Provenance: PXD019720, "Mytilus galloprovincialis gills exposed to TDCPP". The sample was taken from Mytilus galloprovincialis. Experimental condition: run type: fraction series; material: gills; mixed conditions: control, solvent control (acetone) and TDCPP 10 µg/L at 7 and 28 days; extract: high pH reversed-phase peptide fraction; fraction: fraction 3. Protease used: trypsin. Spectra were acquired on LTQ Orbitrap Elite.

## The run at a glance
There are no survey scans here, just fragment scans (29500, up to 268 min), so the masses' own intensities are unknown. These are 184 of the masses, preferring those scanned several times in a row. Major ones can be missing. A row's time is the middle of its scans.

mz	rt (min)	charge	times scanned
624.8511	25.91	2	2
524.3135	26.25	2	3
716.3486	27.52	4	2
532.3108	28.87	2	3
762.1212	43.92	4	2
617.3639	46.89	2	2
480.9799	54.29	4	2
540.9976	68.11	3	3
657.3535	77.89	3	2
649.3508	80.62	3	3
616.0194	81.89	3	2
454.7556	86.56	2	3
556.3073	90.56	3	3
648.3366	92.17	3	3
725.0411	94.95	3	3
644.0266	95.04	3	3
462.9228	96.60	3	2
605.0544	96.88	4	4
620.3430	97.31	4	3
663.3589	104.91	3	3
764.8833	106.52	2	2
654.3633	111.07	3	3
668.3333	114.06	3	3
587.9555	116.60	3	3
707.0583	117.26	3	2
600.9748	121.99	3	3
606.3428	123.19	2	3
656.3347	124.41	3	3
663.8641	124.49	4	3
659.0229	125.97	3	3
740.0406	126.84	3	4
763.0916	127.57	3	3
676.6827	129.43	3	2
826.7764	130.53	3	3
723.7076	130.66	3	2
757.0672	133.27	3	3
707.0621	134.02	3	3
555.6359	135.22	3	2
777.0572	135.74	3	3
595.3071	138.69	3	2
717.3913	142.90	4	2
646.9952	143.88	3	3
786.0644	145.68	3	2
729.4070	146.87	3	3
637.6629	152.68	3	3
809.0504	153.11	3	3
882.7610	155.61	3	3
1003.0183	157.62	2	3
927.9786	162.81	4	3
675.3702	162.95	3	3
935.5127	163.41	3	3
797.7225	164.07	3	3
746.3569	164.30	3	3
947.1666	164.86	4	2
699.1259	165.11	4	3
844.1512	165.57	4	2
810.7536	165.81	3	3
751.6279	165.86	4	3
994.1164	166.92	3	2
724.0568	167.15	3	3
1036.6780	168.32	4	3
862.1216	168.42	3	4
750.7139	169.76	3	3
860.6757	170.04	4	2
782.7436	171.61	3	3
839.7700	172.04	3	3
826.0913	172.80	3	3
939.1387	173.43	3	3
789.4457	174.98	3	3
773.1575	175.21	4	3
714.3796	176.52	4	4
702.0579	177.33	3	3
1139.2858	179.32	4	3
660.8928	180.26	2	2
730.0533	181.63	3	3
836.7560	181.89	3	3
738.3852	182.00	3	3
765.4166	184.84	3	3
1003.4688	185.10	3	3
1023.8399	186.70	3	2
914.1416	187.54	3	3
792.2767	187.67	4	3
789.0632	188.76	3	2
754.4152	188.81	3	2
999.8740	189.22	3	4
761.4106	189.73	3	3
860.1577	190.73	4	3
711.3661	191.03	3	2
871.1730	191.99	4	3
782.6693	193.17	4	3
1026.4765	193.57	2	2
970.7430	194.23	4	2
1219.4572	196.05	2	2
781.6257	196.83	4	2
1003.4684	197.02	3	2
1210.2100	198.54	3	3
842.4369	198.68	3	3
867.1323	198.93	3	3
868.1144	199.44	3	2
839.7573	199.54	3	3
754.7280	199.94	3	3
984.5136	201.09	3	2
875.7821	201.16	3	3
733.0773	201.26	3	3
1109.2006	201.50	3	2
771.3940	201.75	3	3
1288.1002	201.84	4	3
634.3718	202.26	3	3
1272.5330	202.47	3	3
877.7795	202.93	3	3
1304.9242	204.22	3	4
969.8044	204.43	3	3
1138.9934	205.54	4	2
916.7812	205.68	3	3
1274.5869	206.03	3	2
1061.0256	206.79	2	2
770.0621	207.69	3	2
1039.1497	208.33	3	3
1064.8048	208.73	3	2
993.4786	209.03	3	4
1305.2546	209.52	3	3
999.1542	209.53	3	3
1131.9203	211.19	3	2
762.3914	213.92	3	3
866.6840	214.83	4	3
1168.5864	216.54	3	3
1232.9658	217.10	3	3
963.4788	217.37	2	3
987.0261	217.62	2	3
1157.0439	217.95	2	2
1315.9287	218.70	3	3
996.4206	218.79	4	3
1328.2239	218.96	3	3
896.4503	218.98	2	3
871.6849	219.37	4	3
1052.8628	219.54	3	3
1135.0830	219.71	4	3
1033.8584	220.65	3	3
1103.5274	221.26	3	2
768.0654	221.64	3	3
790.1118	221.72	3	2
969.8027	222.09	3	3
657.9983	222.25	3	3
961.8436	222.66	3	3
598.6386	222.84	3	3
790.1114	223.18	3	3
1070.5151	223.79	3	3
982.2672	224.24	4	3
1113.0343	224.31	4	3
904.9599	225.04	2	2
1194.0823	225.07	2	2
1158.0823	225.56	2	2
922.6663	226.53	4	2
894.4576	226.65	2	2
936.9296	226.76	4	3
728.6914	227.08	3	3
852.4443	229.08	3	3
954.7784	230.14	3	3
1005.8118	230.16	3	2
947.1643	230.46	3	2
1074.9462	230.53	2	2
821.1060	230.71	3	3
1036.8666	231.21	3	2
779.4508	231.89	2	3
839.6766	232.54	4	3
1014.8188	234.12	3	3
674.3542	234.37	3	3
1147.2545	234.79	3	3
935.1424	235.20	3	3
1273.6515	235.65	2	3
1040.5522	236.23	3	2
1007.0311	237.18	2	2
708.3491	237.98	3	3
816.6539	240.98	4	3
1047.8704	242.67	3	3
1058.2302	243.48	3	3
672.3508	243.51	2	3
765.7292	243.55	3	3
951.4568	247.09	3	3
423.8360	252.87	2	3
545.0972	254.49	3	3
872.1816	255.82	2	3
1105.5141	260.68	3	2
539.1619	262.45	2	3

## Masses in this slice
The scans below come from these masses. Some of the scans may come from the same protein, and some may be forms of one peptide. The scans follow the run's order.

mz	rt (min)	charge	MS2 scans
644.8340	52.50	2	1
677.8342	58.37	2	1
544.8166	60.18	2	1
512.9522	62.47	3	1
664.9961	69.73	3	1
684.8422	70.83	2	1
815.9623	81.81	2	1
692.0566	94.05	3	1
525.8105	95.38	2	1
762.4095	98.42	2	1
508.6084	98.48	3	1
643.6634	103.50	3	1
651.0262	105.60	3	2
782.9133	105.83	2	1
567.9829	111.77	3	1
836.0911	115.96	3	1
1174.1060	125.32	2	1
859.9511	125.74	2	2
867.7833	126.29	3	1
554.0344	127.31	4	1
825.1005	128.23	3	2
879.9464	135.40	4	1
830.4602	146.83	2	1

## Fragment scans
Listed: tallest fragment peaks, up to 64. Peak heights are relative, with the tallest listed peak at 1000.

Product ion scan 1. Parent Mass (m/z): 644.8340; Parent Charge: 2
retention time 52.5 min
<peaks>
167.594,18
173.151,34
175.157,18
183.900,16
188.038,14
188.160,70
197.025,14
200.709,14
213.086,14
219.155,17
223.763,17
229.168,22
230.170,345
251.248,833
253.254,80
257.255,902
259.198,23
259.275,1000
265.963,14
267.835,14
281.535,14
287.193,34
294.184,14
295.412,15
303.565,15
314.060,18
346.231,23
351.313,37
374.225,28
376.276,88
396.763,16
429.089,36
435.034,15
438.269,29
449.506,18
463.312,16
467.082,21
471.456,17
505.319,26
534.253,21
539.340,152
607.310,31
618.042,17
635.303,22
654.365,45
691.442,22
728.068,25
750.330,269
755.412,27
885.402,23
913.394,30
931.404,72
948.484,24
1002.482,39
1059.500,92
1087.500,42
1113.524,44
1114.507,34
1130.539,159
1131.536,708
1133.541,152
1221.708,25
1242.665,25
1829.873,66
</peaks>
Interpreted peaks: y1 +K[+229.1629] at 376.276, y2 +Y at 539.340, y3 +D at 654.365, y4 +T at 755.412, y6 +SC[+57.0215] at 1002.482, b1 +[+229.1629]-G at 287.193, b2 +S at 374.225, b3 +C[+57.0215] at 534.253, b4 +T at 635.303, b5 +D at 750.330, b6 +Y at 913.394, a1 at 259.198, a2 at 346.231, a4 at 607.310, a6 at 885.402, whole tag at 230.170
Possible identities:
1) [+229.1629]-GSC[+57.0215]TDYK[+229.1629]: 0.90

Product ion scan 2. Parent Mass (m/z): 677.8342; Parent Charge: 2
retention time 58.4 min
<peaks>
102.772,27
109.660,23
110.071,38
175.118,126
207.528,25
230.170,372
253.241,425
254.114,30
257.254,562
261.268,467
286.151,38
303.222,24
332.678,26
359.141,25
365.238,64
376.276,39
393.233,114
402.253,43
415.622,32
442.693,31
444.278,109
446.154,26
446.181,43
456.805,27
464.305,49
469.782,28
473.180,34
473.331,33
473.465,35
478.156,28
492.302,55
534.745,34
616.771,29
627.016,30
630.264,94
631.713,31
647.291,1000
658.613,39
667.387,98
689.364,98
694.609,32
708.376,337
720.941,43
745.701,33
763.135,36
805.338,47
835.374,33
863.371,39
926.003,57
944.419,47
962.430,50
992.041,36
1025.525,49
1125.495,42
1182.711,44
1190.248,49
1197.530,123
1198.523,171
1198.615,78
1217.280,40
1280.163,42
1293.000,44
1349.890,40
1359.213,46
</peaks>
Interpreted peaks: y1 +R at 175.118, y5 at 647.291, y7 +TD at 863.371, y8 +V at 962.430, b1 +[+229.1629]-Y at 393.233, b2 +V at 492.302, b4 +TD at 708.376, y2-NH3 at 286.151, y3-NH3 at 446.181, y5-NH3 at 630.264, y8-H2O at 944.419, a1 at 365.238, a2 at 464.305, int PSC[+57.0215]Q at 473.180, whole tag at 230.170
Possible identities:
1) [+229.1629]-YVTDPSC[+57.0215]QR: 0.95

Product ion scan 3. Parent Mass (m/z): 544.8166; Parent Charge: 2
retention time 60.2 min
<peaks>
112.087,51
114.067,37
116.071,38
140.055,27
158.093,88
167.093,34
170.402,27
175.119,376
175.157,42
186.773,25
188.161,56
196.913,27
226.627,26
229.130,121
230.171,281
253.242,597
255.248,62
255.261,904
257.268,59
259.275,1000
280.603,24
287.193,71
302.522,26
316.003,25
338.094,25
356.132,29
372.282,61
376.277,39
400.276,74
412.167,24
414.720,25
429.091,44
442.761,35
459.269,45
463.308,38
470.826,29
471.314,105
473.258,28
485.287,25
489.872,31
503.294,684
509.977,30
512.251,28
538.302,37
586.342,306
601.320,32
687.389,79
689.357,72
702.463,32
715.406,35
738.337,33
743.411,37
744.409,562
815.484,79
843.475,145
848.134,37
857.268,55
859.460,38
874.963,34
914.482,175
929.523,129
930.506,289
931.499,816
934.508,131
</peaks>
Interpreted peaks: y1 +R at 175.119, y5 at 503.294, y7 +AD at 689.357, b1 +[+229.1629]-G at 287.193, b2 +I at 400.276, b3 +A at 471.314, b4 +D at 586.342, b5 +T at 687.389, b6 +G at 744.409, b7 +V at 843.475, y1-NH3 at 158.093, y2-NH3 at 229.130, y5-H2O at 485.287, a2 at 372.282, a7 at 815.484, Imm-R-NH3 at 112.087, whole tag at 230.171
Possible identities:
1) [+229.1629]-GIADTGVAR: 0.99

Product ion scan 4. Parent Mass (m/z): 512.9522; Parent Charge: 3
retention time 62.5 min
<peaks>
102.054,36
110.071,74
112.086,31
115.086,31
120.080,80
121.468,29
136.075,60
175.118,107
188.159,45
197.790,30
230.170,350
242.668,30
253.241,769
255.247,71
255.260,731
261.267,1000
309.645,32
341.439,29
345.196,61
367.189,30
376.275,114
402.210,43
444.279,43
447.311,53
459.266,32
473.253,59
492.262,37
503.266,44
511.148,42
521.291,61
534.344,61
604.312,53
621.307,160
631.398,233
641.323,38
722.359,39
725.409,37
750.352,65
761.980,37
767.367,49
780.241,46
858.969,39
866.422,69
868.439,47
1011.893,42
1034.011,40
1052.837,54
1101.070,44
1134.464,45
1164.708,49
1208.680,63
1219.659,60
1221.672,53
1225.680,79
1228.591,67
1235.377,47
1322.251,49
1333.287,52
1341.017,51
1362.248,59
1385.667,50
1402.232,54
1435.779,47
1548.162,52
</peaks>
Interpreted peaks: y1 +K[+229.1629] at 376.275, y2 +A at 447.311, y3 +S at 534.344, y4 +P at 631.398, b1 +[+229.1629]-D at 345.196, b2 +F at 492.262, b3 +E at 621.307, b4 +E at 750.352, a4 at 722.359, Imm-E at 102.054, Imm-R-NH3 at 112.086, Imm-F at 120.080, whole tag at 230.170
Possible identities:
1) [+229.1629]-DFEERPSAK[+229.1629]: 0.90

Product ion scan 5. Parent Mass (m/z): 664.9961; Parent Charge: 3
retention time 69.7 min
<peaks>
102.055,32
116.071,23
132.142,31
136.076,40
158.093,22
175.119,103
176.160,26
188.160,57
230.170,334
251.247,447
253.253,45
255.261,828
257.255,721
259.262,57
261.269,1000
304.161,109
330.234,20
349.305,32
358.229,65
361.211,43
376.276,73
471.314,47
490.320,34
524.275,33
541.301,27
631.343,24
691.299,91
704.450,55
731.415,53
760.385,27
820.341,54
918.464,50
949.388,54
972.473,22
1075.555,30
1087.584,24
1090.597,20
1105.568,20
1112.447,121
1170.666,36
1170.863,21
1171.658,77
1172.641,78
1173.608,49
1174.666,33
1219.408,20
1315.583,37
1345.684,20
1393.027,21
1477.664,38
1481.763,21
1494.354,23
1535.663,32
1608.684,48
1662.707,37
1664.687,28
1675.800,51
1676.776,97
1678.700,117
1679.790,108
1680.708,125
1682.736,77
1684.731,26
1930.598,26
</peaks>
Interpreted peaks: y1 +R at 175.119, y2 +E at 304.161, y6 at 691.299, y7 +E at 820.341, y8 +E at 949.388, y9 +Y at 1112.447, b1 +[+229.1629]-M at 361.211, b2 +Y at 524.275, y1-NH3 at 158.093, Imm-E at 102.055, Imm-Y at 136.076, whole tag at 230.170
Possible identities:
1) [+229.1629]-MYK[+229.1629]YEEGSNEER: 0.90

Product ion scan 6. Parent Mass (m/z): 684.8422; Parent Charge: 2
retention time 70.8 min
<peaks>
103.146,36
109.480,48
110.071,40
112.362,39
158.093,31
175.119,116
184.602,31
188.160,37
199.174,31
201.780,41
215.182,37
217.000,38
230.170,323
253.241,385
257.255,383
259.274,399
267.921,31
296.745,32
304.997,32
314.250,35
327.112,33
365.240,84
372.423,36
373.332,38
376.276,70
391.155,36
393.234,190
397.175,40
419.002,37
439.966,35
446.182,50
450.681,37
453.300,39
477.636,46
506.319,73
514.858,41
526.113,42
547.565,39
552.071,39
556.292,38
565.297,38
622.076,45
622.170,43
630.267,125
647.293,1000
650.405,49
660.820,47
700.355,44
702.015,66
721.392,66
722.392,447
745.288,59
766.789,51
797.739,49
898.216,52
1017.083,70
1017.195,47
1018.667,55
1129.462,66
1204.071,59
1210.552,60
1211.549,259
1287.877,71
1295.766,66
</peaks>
Interpreted peaks: y1 +R at 175.119, y5 at 647.293, b1 +[+229.1629]-Y at 393.234, b2 +I at 506.319, b4 +TD at 722.392, y1-NH3 at 158.093, y3-NH3 at 446.182, y5-NH3 at 630.267, y6-NH3 at 745.288, a1 at 365.240, whole tag at 230.170
Possible identities:
1) [+229.1629]-YITDPSC[+57.0215]QR: 0.90

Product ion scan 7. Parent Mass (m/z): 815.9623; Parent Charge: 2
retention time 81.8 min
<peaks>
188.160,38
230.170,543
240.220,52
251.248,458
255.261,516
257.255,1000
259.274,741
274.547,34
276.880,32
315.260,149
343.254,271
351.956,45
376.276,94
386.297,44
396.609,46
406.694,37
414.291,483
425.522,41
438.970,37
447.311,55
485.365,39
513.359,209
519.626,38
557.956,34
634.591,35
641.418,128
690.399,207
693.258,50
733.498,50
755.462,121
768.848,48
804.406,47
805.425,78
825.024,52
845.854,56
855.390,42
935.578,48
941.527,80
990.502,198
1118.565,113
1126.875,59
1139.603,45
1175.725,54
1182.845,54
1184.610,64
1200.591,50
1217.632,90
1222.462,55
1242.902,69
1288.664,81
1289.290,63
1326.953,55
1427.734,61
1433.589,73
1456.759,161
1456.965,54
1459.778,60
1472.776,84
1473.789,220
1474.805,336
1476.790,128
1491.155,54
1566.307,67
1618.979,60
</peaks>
Interpreted peaks: y1 +K[+229.1629] at 376.276, y2 +A at 447.311, y4 +NE at 690.399, y5 +D at 805.425, y7 +NA at 990.502, y8 +Q at 1118.565, y9 +V at 1217.632, y10 +A at 1288.664, b1 +[+229.1629]-L at 343.254, b2 +A at 414.291, b3 +V at 513.359, b4 +Q at 641.418, b5 +N at 755.462, b7 +AD at 941.527, b9 +NE at 1184.610, a1 at 315.260, a2 at 386.297, a3 at 485.365, whole tag at 230.170
Possible identities:
1) [+229.1629]-LAVQNADNEAK[+229.1629]: 0.99

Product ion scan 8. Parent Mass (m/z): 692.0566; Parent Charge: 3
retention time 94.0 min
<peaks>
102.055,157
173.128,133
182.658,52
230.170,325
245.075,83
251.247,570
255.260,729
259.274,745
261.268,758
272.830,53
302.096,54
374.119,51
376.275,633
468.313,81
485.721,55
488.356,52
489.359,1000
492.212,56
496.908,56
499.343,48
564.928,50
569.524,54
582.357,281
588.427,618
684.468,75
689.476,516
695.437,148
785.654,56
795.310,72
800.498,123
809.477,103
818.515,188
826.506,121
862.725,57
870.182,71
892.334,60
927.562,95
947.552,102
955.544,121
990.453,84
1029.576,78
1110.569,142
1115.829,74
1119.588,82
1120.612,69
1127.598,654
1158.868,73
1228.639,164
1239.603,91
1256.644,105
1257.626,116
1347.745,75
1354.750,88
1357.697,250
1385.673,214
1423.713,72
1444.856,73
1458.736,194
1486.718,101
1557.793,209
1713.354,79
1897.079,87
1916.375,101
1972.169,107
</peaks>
Interpreted peaks: y1 +K[+229.1629] at 376.275, y2 +I at 489.359, y3 +V at 588.427, y4 +T at 689.476, y5 +E at 818.515, y6 +E at 947.552, y8 +GD at 1119.588, b5 at 826.506, b6 +E at 955.544, b8 +GD at 1127.598, b9 +E at 1256.644, b10 +E at 1385.673, b11 +T at 1486.718, y5-H2O at 800.498, y11-NH3 at 1458.736, b2-NH3 at 468.313, b3-NH3 at 582.357, b4-NH3 at 695.437, b5-NH3 at 809.477, b8-NH3 at 1110.569, b9-NH3 at 1239.603, a9 at 1228.639, int DE at 245.075, int EGD at 302.096, int DEE at 374.119, Imm-E at 102.055, whole tag at 230.170
Possible identities:
1) [+229.1629]-RVNINEGDEETVIK[+229.1629]: 0.99

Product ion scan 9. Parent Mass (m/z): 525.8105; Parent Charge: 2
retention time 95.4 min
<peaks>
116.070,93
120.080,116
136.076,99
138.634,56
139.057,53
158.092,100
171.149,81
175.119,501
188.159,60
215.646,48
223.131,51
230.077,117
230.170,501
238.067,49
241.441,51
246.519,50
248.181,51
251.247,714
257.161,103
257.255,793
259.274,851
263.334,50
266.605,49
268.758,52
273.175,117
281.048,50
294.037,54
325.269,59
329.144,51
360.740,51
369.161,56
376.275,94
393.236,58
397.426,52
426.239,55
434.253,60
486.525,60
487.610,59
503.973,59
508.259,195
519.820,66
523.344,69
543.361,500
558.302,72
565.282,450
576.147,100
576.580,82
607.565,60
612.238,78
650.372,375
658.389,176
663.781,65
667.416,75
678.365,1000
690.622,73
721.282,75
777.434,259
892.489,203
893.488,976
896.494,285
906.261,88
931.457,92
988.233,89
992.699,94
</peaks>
Interpreted peaks: y1 +R at 175.119, y5 at 543.361, y6 +D at 658.389, b1 +[+229.1629]-Y at 393.236, b2 +D at 508.259, b3 +G at 565.282, b4 +L at 678.365, b5 +V at 777.434, y1-NH3 at 158.092, y2-NH3 at 257.161, a4 at 650.372, Imm-Y at 136.076, whole tag at 230.170
Possible identities:
1) [+229.1629]-YDGLVVR: 0.99

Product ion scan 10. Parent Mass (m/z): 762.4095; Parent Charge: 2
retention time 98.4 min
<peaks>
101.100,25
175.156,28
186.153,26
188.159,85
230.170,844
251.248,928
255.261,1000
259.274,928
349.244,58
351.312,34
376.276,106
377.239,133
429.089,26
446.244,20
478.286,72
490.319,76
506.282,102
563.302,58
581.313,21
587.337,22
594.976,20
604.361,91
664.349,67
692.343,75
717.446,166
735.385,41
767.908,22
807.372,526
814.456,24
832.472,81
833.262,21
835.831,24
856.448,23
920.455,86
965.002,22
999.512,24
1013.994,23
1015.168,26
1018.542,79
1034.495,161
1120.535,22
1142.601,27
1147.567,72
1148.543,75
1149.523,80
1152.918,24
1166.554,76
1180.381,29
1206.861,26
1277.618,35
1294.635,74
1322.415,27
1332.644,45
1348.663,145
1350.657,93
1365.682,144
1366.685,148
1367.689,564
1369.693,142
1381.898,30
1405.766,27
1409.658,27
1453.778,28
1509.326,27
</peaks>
Interpreted peaks: y1 +K[+229.1629] at 376.276, y2 +N at 490.319, y3 +N at 604.361, y4 +L at 717.446, y5 +D at 832.472, y7 +GE at 1018.542, b1 +[+229.1629]-F at 377.239, b2 +E at 506.282, b3 +G at 563.302, b4 +E at 692.343, b5 +D at 807.372, b6 +L at 920.455, b7 +N at 1034.495, b8 +N at 1148.543, y3-NH3 at 587.337, y5-H2O at 814.456, a1 at 349.244, a2 at 478.286, a4 at 664.349, whole tag at 230.170
Possible identities:
1) [+229.1629]-FEGEDLNNK[+229.1629]: 0.99

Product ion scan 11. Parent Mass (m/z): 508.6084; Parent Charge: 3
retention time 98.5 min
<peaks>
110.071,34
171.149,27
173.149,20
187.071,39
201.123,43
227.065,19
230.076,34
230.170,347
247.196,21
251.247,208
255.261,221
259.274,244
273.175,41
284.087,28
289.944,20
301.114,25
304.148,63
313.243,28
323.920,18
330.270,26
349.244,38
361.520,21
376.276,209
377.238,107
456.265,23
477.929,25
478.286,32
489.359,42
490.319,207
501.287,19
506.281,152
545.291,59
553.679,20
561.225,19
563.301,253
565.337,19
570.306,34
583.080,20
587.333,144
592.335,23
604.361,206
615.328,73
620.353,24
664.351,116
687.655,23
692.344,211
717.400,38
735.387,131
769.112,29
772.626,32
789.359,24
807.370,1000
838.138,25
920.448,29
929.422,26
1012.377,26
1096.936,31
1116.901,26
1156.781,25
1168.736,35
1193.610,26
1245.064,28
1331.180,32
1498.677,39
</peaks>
The same neutral mass as scan 10, in a different charge state and at about the same time. Shared peaks include that scan's b2, b3, b4, b5, b6, y1, y2 and y3.
Interpreted peaks: y1 +K[+229.1629] at 376.276, y2 +N at 490.319, y3 +N at 604.361, b1 +[+229.1629]-F at 377.238, b2 +E at 506.281, b3 +G at 563.301, b4 +E at 692.344, b5 +D at 807.370, b6 +L at 920.448, y3-NH3 at 587.333, b3-H2O at 545.291, b5-H2O at 789.359, a1 at 349.244, a2 at 478.286, a4 at 664.351, int EG at 187.071, whole tag at 230.170
Possible identities:
1) [+229.1629]-FEGEDLNNK[+229.1629]: 0.99

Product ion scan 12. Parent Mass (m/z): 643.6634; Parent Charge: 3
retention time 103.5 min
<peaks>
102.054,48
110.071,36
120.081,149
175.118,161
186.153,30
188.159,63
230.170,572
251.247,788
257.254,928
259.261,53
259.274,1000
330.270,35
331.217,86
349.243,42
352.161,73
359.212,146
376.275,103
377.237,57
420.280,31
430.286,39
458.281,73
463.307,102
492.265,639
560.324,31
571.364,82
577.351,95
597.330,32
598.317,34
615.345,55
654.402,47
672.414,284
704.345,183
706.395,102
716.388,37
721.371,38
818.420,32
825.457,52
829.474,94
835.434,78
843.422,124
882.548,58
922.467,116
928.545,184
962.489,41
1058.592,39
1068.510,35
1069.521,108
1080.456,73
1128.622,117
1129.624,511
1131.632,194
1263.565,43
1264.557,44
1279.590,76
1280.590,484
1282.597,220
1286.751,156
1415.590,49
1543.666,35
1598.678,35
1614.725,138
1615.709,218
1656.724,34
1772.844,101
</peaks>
Interpreted peaks: y1 +K[+229.1629] at 376.275, y2 +S at 463.307, y3 +N at 577.351, y4 +E at 706.395, y5 +E at 835.434, y6 +S at 922.467, b1 +[+229.1629]-F at 377.237, b2 +D at 492.265, b4 +PD at 704.345, y3-NH3 at 560.324, b5-NH3 at 843.422, a1 at 349.243, Imm-E at 102.054, Imm-F at 120.081, whole tag at 230.170
Possible identities:
1) [+229.1629]-FDPDRFSEENSK[+229.1629]: 0.99

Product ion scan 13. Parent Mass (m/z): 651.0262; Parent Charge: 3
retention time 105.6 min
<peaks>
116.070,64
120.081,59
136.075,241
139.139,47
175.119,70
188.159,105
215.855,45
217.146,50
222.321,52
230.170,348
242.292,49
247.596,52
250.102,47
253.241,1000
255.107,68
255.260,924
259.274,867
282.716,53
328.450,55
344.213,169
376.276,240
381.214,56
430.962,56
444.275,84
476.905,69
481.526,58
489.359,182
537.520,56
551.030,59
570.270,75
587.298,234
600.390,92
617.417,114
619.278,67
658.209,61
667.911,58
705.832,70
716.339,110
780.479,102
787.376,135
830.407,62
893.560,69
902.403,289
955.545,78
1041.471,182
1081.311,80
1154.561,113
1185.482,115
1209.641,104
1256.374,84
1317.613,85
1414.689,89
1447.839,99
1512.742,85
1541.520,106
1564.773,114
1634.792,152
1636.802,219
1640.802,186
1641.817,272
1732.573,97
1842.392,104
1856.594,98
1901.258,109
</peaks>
Interpreted peaks: y1 +K[+229.1629] at 376.276, y2 +L at 489.359, y3 +Q at 617.417, y4 +Y at 780.479, y5 +L at 893.560, b1 +[+229.1629]-N at 344.213, b3 +QD at 587.298, b4 +E at 716.339, b5 +A at 787.376, b6 +D at 902.403, y3-NH3 at 600.390, b3-NH3 at 570.270, b7-NH3 at 1041.471, b8-NH3 at 1154.561, b9-NH3 at 1317.613, a2 at 444.275, Imm-Y at 136.075, whole tag at 230.170
Possible identities:
1) [+229.1629]-NQDEADRLYQLK[+229.1629]: 0.99

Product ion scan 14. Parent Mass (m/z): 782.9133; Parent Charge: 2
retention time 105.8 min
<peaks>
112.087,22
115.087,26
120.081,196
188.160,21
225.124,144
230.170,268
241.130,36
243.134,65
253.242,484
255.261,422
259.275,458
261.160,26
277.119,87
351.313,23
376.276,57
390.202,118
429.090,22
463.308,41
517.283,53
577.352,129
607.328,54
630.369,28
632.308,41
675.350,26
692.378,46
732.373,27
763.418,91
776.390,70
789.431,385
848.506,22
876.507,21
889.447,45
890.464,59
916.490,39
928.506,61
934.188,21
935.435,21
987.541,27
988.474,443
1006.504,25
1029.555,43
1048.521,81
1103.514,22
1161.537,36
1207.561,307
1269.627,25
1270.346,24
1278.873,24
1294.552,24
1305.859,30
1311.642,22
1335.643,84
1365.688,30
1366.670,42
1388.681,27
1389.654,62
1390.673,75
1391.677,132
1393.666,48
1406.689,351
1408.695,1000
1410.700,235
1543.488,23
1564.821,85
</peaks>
Interpreted peaks: y1 +K[+229.1629] at 376.276, y2 +S at 463.308, y3 +N at 577.352, y4 +D at 692.378, y5 +P at 789.431, b2 +[+42.0106]-SL at 243.134, b3 +F at 390.202, b6 +ETR at 776.390, b8 +PD at 988.474, y4-NH3 at 675.350, y6-NH3 at 928.506, y7-NH3 at 1029.555, b2-H2O at 225.124, precursor at 1564.821, Imm-R-NH3 at 112.087, Imm-F at 120.081, whole tag at 230.170
Possible identities:
1) [+42.0106]-SLFETRPDNSK[+229.1629]: 0.99

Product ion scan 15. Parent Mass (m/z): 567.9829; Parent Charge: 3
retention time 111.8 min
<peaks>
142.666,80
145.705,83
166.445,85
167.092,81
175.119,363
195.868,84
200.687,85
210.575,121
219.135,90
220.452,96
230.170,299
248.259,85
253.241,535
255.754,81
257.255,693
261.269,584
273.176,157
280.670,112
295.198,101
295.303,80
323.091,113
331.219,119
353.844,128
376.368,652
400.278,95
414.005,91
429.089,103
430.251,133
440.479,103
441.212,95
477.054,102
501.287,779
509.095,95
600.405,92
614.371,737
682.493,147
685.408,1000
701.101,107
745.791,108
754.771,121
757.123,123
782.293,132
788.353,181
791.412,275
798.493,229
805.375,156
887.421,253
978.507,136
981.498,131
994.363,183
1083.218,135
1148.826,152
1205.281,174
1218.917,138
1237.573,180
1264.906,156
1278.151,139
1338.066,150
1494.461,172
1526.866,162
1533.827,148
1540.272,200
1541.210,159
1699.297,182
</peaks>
Interpreted peaks: y1 +R at 175.119, y2 +R at 331.219, y6 at 805.375, b2 +[+229.1629]-EA at 430.251, b3 +A at 501.287, b4 +L at 614.371, b5 +A at 685.408, b6 +L at 798.493, y6-NH3 at 788.353, y7-NH3 at 887.421, whole tag at 230.170
Possible identities:
1) [+229.1629]-EAALALVDEETRR: 0.99

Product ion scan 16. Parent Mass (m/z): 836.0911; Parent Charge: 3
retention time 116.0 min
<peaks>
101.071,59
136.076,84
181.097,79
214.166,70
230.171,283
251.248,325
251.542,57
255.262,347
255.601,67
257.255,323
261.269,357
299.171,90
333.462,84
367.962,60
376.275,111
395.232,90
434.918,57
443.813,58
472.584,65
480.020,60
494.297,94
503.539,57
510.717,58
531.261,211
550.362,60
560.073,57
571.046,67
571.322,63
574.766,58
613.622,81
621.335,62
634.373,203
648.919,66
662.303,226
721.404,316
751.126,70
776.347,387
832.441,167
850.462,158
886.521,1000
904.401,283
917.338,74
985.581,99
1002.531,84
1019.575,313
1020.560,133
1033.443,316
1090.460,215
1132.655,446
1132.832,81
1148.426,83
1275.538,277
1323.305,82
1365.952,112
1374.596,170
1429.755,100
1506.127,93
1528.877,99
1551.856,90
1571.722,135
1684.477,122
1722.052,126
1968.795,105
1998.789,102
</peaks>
Interpreted peaks: y1 +K[+229.1629] at 376.275, y4 +GSN at 634.373, y5 +S at 721.404, y8 +GLQ at 1019.575, y9 +I at 1132.655, b3 +[+229.1629]-ADD at 531.261, b4 +M at 662.303, b5 +N at 776.347, b6 +Q at 904.401, b7 +E at 1033.443, b8 +G at 1090.460, b10 +QG at 1275.538, b11 +V at 1374.596, y6-NH3 at 832.441, y8-NH3 at 1002.531, int GLQ at 299.171, Imm-Q at 101.071, whole tag at 230.171
Possible identities:
1) [+229.1629]-ADDMNQEGQGVIGLQSGSNK[+229.1629]: 0.99

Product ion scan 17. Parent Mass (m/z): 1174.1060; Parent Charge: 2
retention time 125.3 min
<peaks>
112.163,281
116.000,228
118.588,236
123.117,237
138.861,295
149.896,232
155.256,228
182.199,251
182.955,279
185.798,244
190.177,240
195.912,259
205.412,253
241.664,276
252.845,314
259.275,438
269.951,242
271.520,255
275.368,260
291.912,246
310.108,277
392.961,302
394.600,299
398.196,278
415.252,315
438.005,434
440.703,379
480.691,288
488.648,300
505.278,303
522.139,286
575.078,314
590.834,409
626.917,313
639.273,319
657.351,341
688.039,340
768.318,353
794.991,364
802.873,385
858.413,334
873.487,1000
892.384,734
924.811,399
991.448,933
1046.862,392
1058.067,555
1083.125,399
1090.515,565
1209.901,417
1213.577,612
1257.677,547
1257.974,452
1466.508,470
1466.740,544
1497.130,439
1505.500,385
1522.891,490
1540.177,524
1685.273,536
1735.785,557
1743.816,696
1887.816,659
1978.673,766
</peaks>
Interpreted peaks: y6 at 873.487, y10 at 1257.677, b2 +[+229.1629]-QG at 415.252, b6 at 892.384, b7 +V at 991.448, b8 +V at 1090.515
Possible identities:
1) [+229.1629]-QGGEC[+57.0215]MVVPSVTPEEAAK[+229.1629]: 0.90

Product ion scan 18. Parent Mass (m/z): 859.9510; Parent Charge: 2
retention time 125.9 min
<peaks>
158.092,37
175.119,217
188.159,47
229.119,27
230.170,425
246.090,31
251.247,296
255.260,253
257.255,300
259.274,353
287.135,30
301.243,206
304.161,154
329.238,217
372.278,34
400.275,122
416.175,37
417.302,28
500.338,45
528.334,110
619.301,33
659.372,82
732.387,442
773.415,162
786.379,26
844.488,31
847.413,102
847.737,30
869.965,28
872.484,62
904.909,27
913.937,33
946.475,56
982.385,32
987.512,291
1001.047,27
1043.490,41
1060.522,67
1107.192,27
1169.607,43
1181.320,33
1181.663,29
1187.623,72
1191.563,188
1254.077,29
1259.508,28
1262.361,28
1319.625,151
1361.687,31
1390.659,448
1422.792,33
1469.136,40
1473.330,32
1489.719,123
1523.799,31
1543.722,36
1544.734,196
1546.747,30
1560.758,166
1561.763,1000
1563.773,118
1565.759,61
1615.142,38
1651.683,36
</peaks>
Interpreted peaks: y1 +R at 175.119, y2 +E at 304.161, y5 +SVE at 619.301, y6 +L at 732.387, y7 +D at 847.413, y8 +V at 946.475, y9 +N at 1060.522, y10 +M at 1191.563, y11 +Q at 1319.625, y12 +A at 1390.659, b1 +[+229.1629]-V at 329.238, b2 +A at 400.275, b3 +Q at 528.334, b4 +M at 659.372, b5 +N at 773.415, b6 +V at 872.484, b7 +D at 987.512, b9 +LS at 1187.623, y1-NH3 at 158.092, y2-NH3 at 287.135, y3-NH3 at 416.175, y9-NH3 at 1043.490, b9-H2O at 1169.607, a1 at 301.243, a2 at 372.278, a3 at 500.338, a6 at 844.488, int DL at 229.119, int MN at 246.090, whole tag at 230.170
Possible identities:
1) [+229.1629]-VAQMNVDLSVEER: 0.99

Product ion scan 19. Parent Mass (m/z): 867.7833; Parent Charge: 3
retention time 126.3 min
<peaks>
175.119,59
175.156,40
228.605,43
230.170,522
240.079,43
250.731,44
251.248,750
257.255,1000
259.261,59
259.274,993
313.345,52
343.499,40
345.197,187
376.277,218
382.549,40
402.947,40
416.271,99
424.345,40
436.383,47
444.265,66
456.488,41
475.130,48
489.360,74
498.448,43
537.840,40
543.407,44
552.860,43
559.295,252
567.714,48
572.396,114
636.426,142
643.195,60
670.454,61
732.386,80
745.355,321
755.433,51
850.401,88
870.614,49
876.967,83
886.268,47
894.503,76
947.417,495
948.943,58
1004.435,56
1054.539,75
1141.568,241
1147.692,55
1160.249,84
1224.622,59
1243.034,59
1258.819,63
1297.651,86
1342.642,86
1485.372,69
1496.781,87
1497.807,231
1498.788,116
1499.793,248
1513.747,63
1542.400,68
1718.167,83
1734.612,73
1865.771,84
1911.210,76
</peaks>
Interpreted peaks: y1 +K[+229.1629] at 376.277, y2 +L at 489.360, y3 +F at 636.426, y5 +EE at 894.503, y6 +C[+57.0215] at 1054.539, y7 +S at 1141.568, b1 +[+229.1629]-D at 345.197, b2 +V at 444.265, b3 +D at 559.295, b5 +AD at 745.355, b7 +SN[+0.9840] at 947.417, b8 +G at 1004.435, y11-NH3++ at 876.967, a2 at 416.271, whole tag at 230.170
Possible identities:
1) [+229.1629]-DVDADSN[+0.9840]GK[+229.1629]VSC[+57.0215]EEFLK[+229.1629]: 0.90

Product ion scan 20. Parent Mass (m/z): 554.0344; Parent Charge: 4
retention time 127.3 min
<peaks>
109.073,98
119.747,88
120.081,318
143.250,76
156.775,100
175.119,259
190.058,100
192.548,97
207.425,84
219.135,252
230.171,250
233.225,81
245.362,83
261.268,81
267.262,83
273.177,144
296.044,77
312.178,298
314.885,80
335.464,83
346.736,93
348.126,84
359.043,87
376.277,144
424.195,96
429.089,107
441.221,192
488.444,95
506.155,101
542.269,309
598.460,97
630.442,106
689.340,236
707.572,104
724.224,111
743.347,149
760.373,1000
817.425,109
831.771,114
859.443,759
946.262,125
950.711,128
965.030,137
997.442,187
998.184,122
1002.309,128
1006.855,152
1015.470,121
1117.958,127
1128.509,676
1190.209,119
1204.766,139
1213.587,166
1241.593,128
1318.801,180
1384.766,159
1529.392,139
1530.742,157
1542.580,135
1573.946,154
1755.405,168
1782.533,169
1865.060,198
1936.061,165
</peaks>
Interpreted peaks: y1 +R at 175.119, y2 +H at 312.178, y3 +E at 441.221, y4 +T at 542.269, y5 +F at 689.340, y6 +A at 760.373, y7 +V at 859.443, b8 at 1128.509, b9 +L at 1241.593, y3-NH3 at 424.195, y6-NH3 at 743.347, b7-NH3 at 997.442, Imm-F at 120.081, whole tag at 230.171
Possible identities:
1) [+229.1629]-DRPDEDGNLLVAFTEHR: 0.99

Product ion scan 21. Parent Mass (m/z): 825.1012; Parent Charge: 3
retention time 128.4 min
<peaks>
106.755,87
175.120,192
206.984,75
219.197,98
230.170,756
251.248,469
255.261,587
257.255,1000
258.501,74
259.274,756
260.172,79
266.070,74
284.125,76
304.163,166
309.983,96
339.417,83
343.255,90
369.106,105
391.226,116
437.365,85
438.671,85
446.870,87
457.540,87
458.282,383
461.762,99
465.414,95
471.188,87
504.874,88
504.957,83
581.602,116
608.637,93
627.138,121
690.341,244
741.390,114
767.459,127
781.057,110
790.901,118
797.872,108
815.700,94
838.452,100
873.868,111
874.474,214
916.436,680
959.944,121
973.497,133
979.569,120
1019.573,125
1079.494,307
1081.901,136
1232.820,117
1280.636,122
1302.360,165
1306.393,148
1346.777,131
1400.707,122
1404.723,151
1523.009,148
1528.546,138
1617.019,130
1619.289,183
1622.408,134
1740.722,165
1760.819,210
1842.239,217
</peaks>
Interpreted peaks: y1 +R at 175.120, y2 +E at 304.163, y6 at 690.341, y8 +PE at 916.436, y9 +Y at 1079.494, b1 +[+229.1629]-L at 343.255, b2 +D at 458.282, b6 at 874.474, whole tag at 230.170
Possible identities:
1) [+229.1629]-LDVTSEYK[+229.1629]YPEGSLEER: 0.99

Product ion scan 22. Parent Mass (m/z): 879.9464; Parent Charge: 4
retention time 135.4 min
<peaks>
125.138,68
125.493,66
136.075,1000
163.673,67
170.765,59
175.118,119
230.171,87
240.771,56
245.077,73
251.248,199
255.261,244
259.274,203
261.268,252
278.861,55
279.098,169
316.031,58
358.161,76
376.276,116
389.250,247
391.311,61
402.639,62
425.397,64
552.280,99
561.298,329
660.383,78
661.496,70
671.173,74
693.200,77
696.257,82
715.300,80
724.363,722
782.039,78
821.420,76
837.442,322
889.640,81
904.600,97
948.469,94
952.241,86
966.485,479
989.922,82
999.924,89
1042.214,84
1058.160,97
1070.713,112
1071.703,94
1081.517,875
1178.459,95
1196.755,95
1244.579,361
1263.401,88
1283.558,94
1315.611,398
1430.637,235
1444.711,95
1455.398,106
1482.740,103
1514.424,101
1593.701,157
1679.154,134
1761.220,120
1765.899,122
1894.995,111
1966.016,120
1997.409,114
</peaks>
Interpreted peaks: y1 +R at 175.118, y3 +TI at 389.250, y5 +GD at 561.298, y6 +Y at 724.363, y7 +I at 837.442, y8 +E at 966.485, y9 +D at 1081.517, y10 +Y at 1244.579, y11 +A at 1315.611, y12 +D at 1430.637, y13 +Y at 1593.701, b5 at 1070.713, y8-H2O at 948.469, int DE at 245.077, int YD at 279.098, int DEI at 358.161, Imm-Y at 136.075, whole tag at 230.171
Possible identities:
1) [+229.1629]-K[+229.1629]VIRDPNQADAGAEYDAYDEIYGDTIR: 0.90

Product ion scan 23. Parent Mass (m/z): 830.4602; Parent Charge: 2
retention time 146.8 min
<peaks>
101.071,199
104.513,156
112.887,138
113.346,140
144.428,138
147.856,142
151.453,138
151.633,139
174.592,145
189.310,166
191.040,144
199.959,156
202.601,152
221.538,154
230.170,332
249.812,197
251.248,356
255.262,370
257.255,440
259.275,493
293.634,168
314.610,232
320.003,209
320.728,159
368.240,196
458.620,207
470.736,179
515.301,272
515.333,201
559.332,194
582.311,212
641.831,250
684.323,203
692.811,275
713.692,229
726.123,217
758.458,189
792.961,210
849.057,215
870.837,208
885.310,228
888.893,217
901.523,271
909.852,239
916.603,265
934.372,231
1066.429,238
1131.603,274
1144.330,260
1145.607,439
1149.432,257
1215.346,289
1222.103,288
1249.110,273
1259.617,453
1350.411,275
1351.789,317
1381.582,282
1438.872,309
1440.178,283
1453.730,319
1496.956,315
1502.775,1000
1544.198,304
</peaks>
Interpreted peaks: y4 at 515.333, b3 +[+229.1629]-GLD at 515.301, b7 at 901.523, b9 +ED at 1145.607, b10 +N at 1259.617, whole tag at 230.170
Possible identities:
1) [+229.1629]-GLDALTTEDNLIR: 0.90

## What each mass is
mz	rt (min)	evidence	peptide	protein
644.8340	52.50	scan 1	[+229.1629]-GSC[+57.0215]TDYK[+229.1629]	galactosylgalactosylxylosylprotein 3-beta-glucuronosyltransferase (A0A8B6EC82)
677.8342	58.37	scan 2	[+229.1629]-YVTDPSC[+57.0215]QR	Heat shock 70 kDa protein (A0A8B6ET28)
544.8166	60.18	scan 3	[+229.1629]-GIADTGVAR	Antigen KI-67 (A0A8B6CXX8)
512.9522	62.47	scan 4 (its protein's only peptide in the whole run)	[+229.1629]-DFEERPSAK[+229.1629]	Myosin III (A0A8B6E3F7) (rests on one peptide)
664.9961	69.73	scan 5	[+229.1629]-MYK[+229.1629]YEEGSNEER	Transglutaminase 1 (A0A8B6CK43)
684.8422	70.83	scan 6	[+229.1629]-YITDPSC[+57.0215]QR	a variant or close relative of Heat shock 70 kDa protein (A0A8B6ET28)
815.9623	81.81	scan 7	[+229.1629]-LAVQNADNEAK[+229.1629]	protein-glutamine gamma-glutamyltransferase (A0A8B6FD26)
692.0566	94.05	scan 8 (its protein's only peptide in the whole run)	[+229.1629]-RVNINEGDEETVIK[+229.1629]	EF-hand domain-containing protein (A0A8B6CPK8) (rests on one peptide)
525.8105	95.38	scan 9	[+229.1629]-YDGLVVR	D-3-phosphoglycerate dehydrogenase (A0A8B6CAF7)
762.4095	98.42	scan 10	[+229.1629]-FEGEDLNNK[+229.1629]	RIB43A-like with coiled-coils protein 2 (A0A8B6FBZ7)
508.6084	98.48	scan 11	[+229.1629]-FEGEDLNNK[+229.1629]	RIB43A-like with coiled-coils protein 2 (A0A8B6FBZ7)
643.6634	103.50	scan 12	[+229.1629]-FDPDRFSEENSK[+229.1629]	Cytochrome P450, family 20, subfamily A (A0A8B6EUB2)
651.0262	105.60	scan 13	[+229.1629]-NQDEADRLYQLK[+229.1629]	RIB43A-like with coiled-coils protein 2 (A0A8B6FBZ7)
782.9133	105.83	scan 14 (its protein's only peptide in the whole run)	[+42.0106]-SLFETRPDNSK[+229.1629]	Uncharacterized protein (A0A8B6ES13) (rests on one peptide)
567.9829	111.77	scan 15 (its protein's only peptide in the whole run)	[+229.1629]-EAALALVDEETRR	Pre-mRNA-splicing factor SPF27 (A0A8B6G7Z8) (rests on one peptide)
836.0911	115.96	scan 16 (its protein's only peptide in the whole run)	[+229.1629]-ADDMNQEGQGVIGLQSGSNK[+229.1629]	Uncharacterized protein (A0A8B6EAN8) (rests on one peptide)
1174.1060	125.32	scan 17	[+229.1629]-QGGEC[+57.0215]MVVPSVTPEEAAK[+229.1629]	Peroxiredoxin 6, 1-Cys peroxiredoxin (A0A8B6FA66)
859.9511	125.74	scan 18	[+229.1629]-VAQMNVDLSVEER	14-3-3 protein epsilon (A0A8B6GKK5)
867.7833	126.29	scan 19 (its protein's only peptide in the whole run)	[+229.1629]-DVDADSN[+0.9840]GK[+229.1629]VSC[+57.0215]EEFLK[+229.1629]	Sulfhydryl light chain (A0A8B6CHC6) (rests on one peptide)
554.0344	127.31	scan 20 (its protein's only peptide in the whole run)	[+229.1629]-DRPDEDGNLLVAFTEHR	Sulfhydryl light chain (A0A8B6HRK0) (rests on one peptide)
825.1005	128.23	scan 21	[+229.1629]-LDVTSEYK[+229.1629]YPEGSLEER	protein-glutamine gamma-glutamyltransferase (A0A8B6FD26)
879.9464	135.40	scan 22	[+229.1629]-K[+229.1629]VIRDPNQADAGAEYDAYDEIYGDTIR	Caspase 3/7-2 (F2XEX0)
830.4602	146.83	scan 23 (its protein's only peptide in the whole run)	[+229.1629]-GLDALTTEDNLIR	RNA-binding protein 5/10 (A0A8B6HH10) (rests on one peptide)

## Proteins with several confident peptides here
- Scans 2 and 6: 2 peptides of Heat shock 70 kDa protein (MGAL_10B050492, A0A8B6ET28) or of its close relatives.
- Scans 7 and 21: 2 peptides of protein-glutamine gamma-glutamyltransferase (MGAL_10B067886, A0A8B6FD26). These scans cover residues 583-610 of its 1000 residues.
- Scans 10, 11 and 13: 2 peptides of RIB43A-like with coiled-coils protein 2 (MGAL_10B031858, A0A8B6FBZ7). These scans cover residues 142-150 and 177-188 of its 379 residues.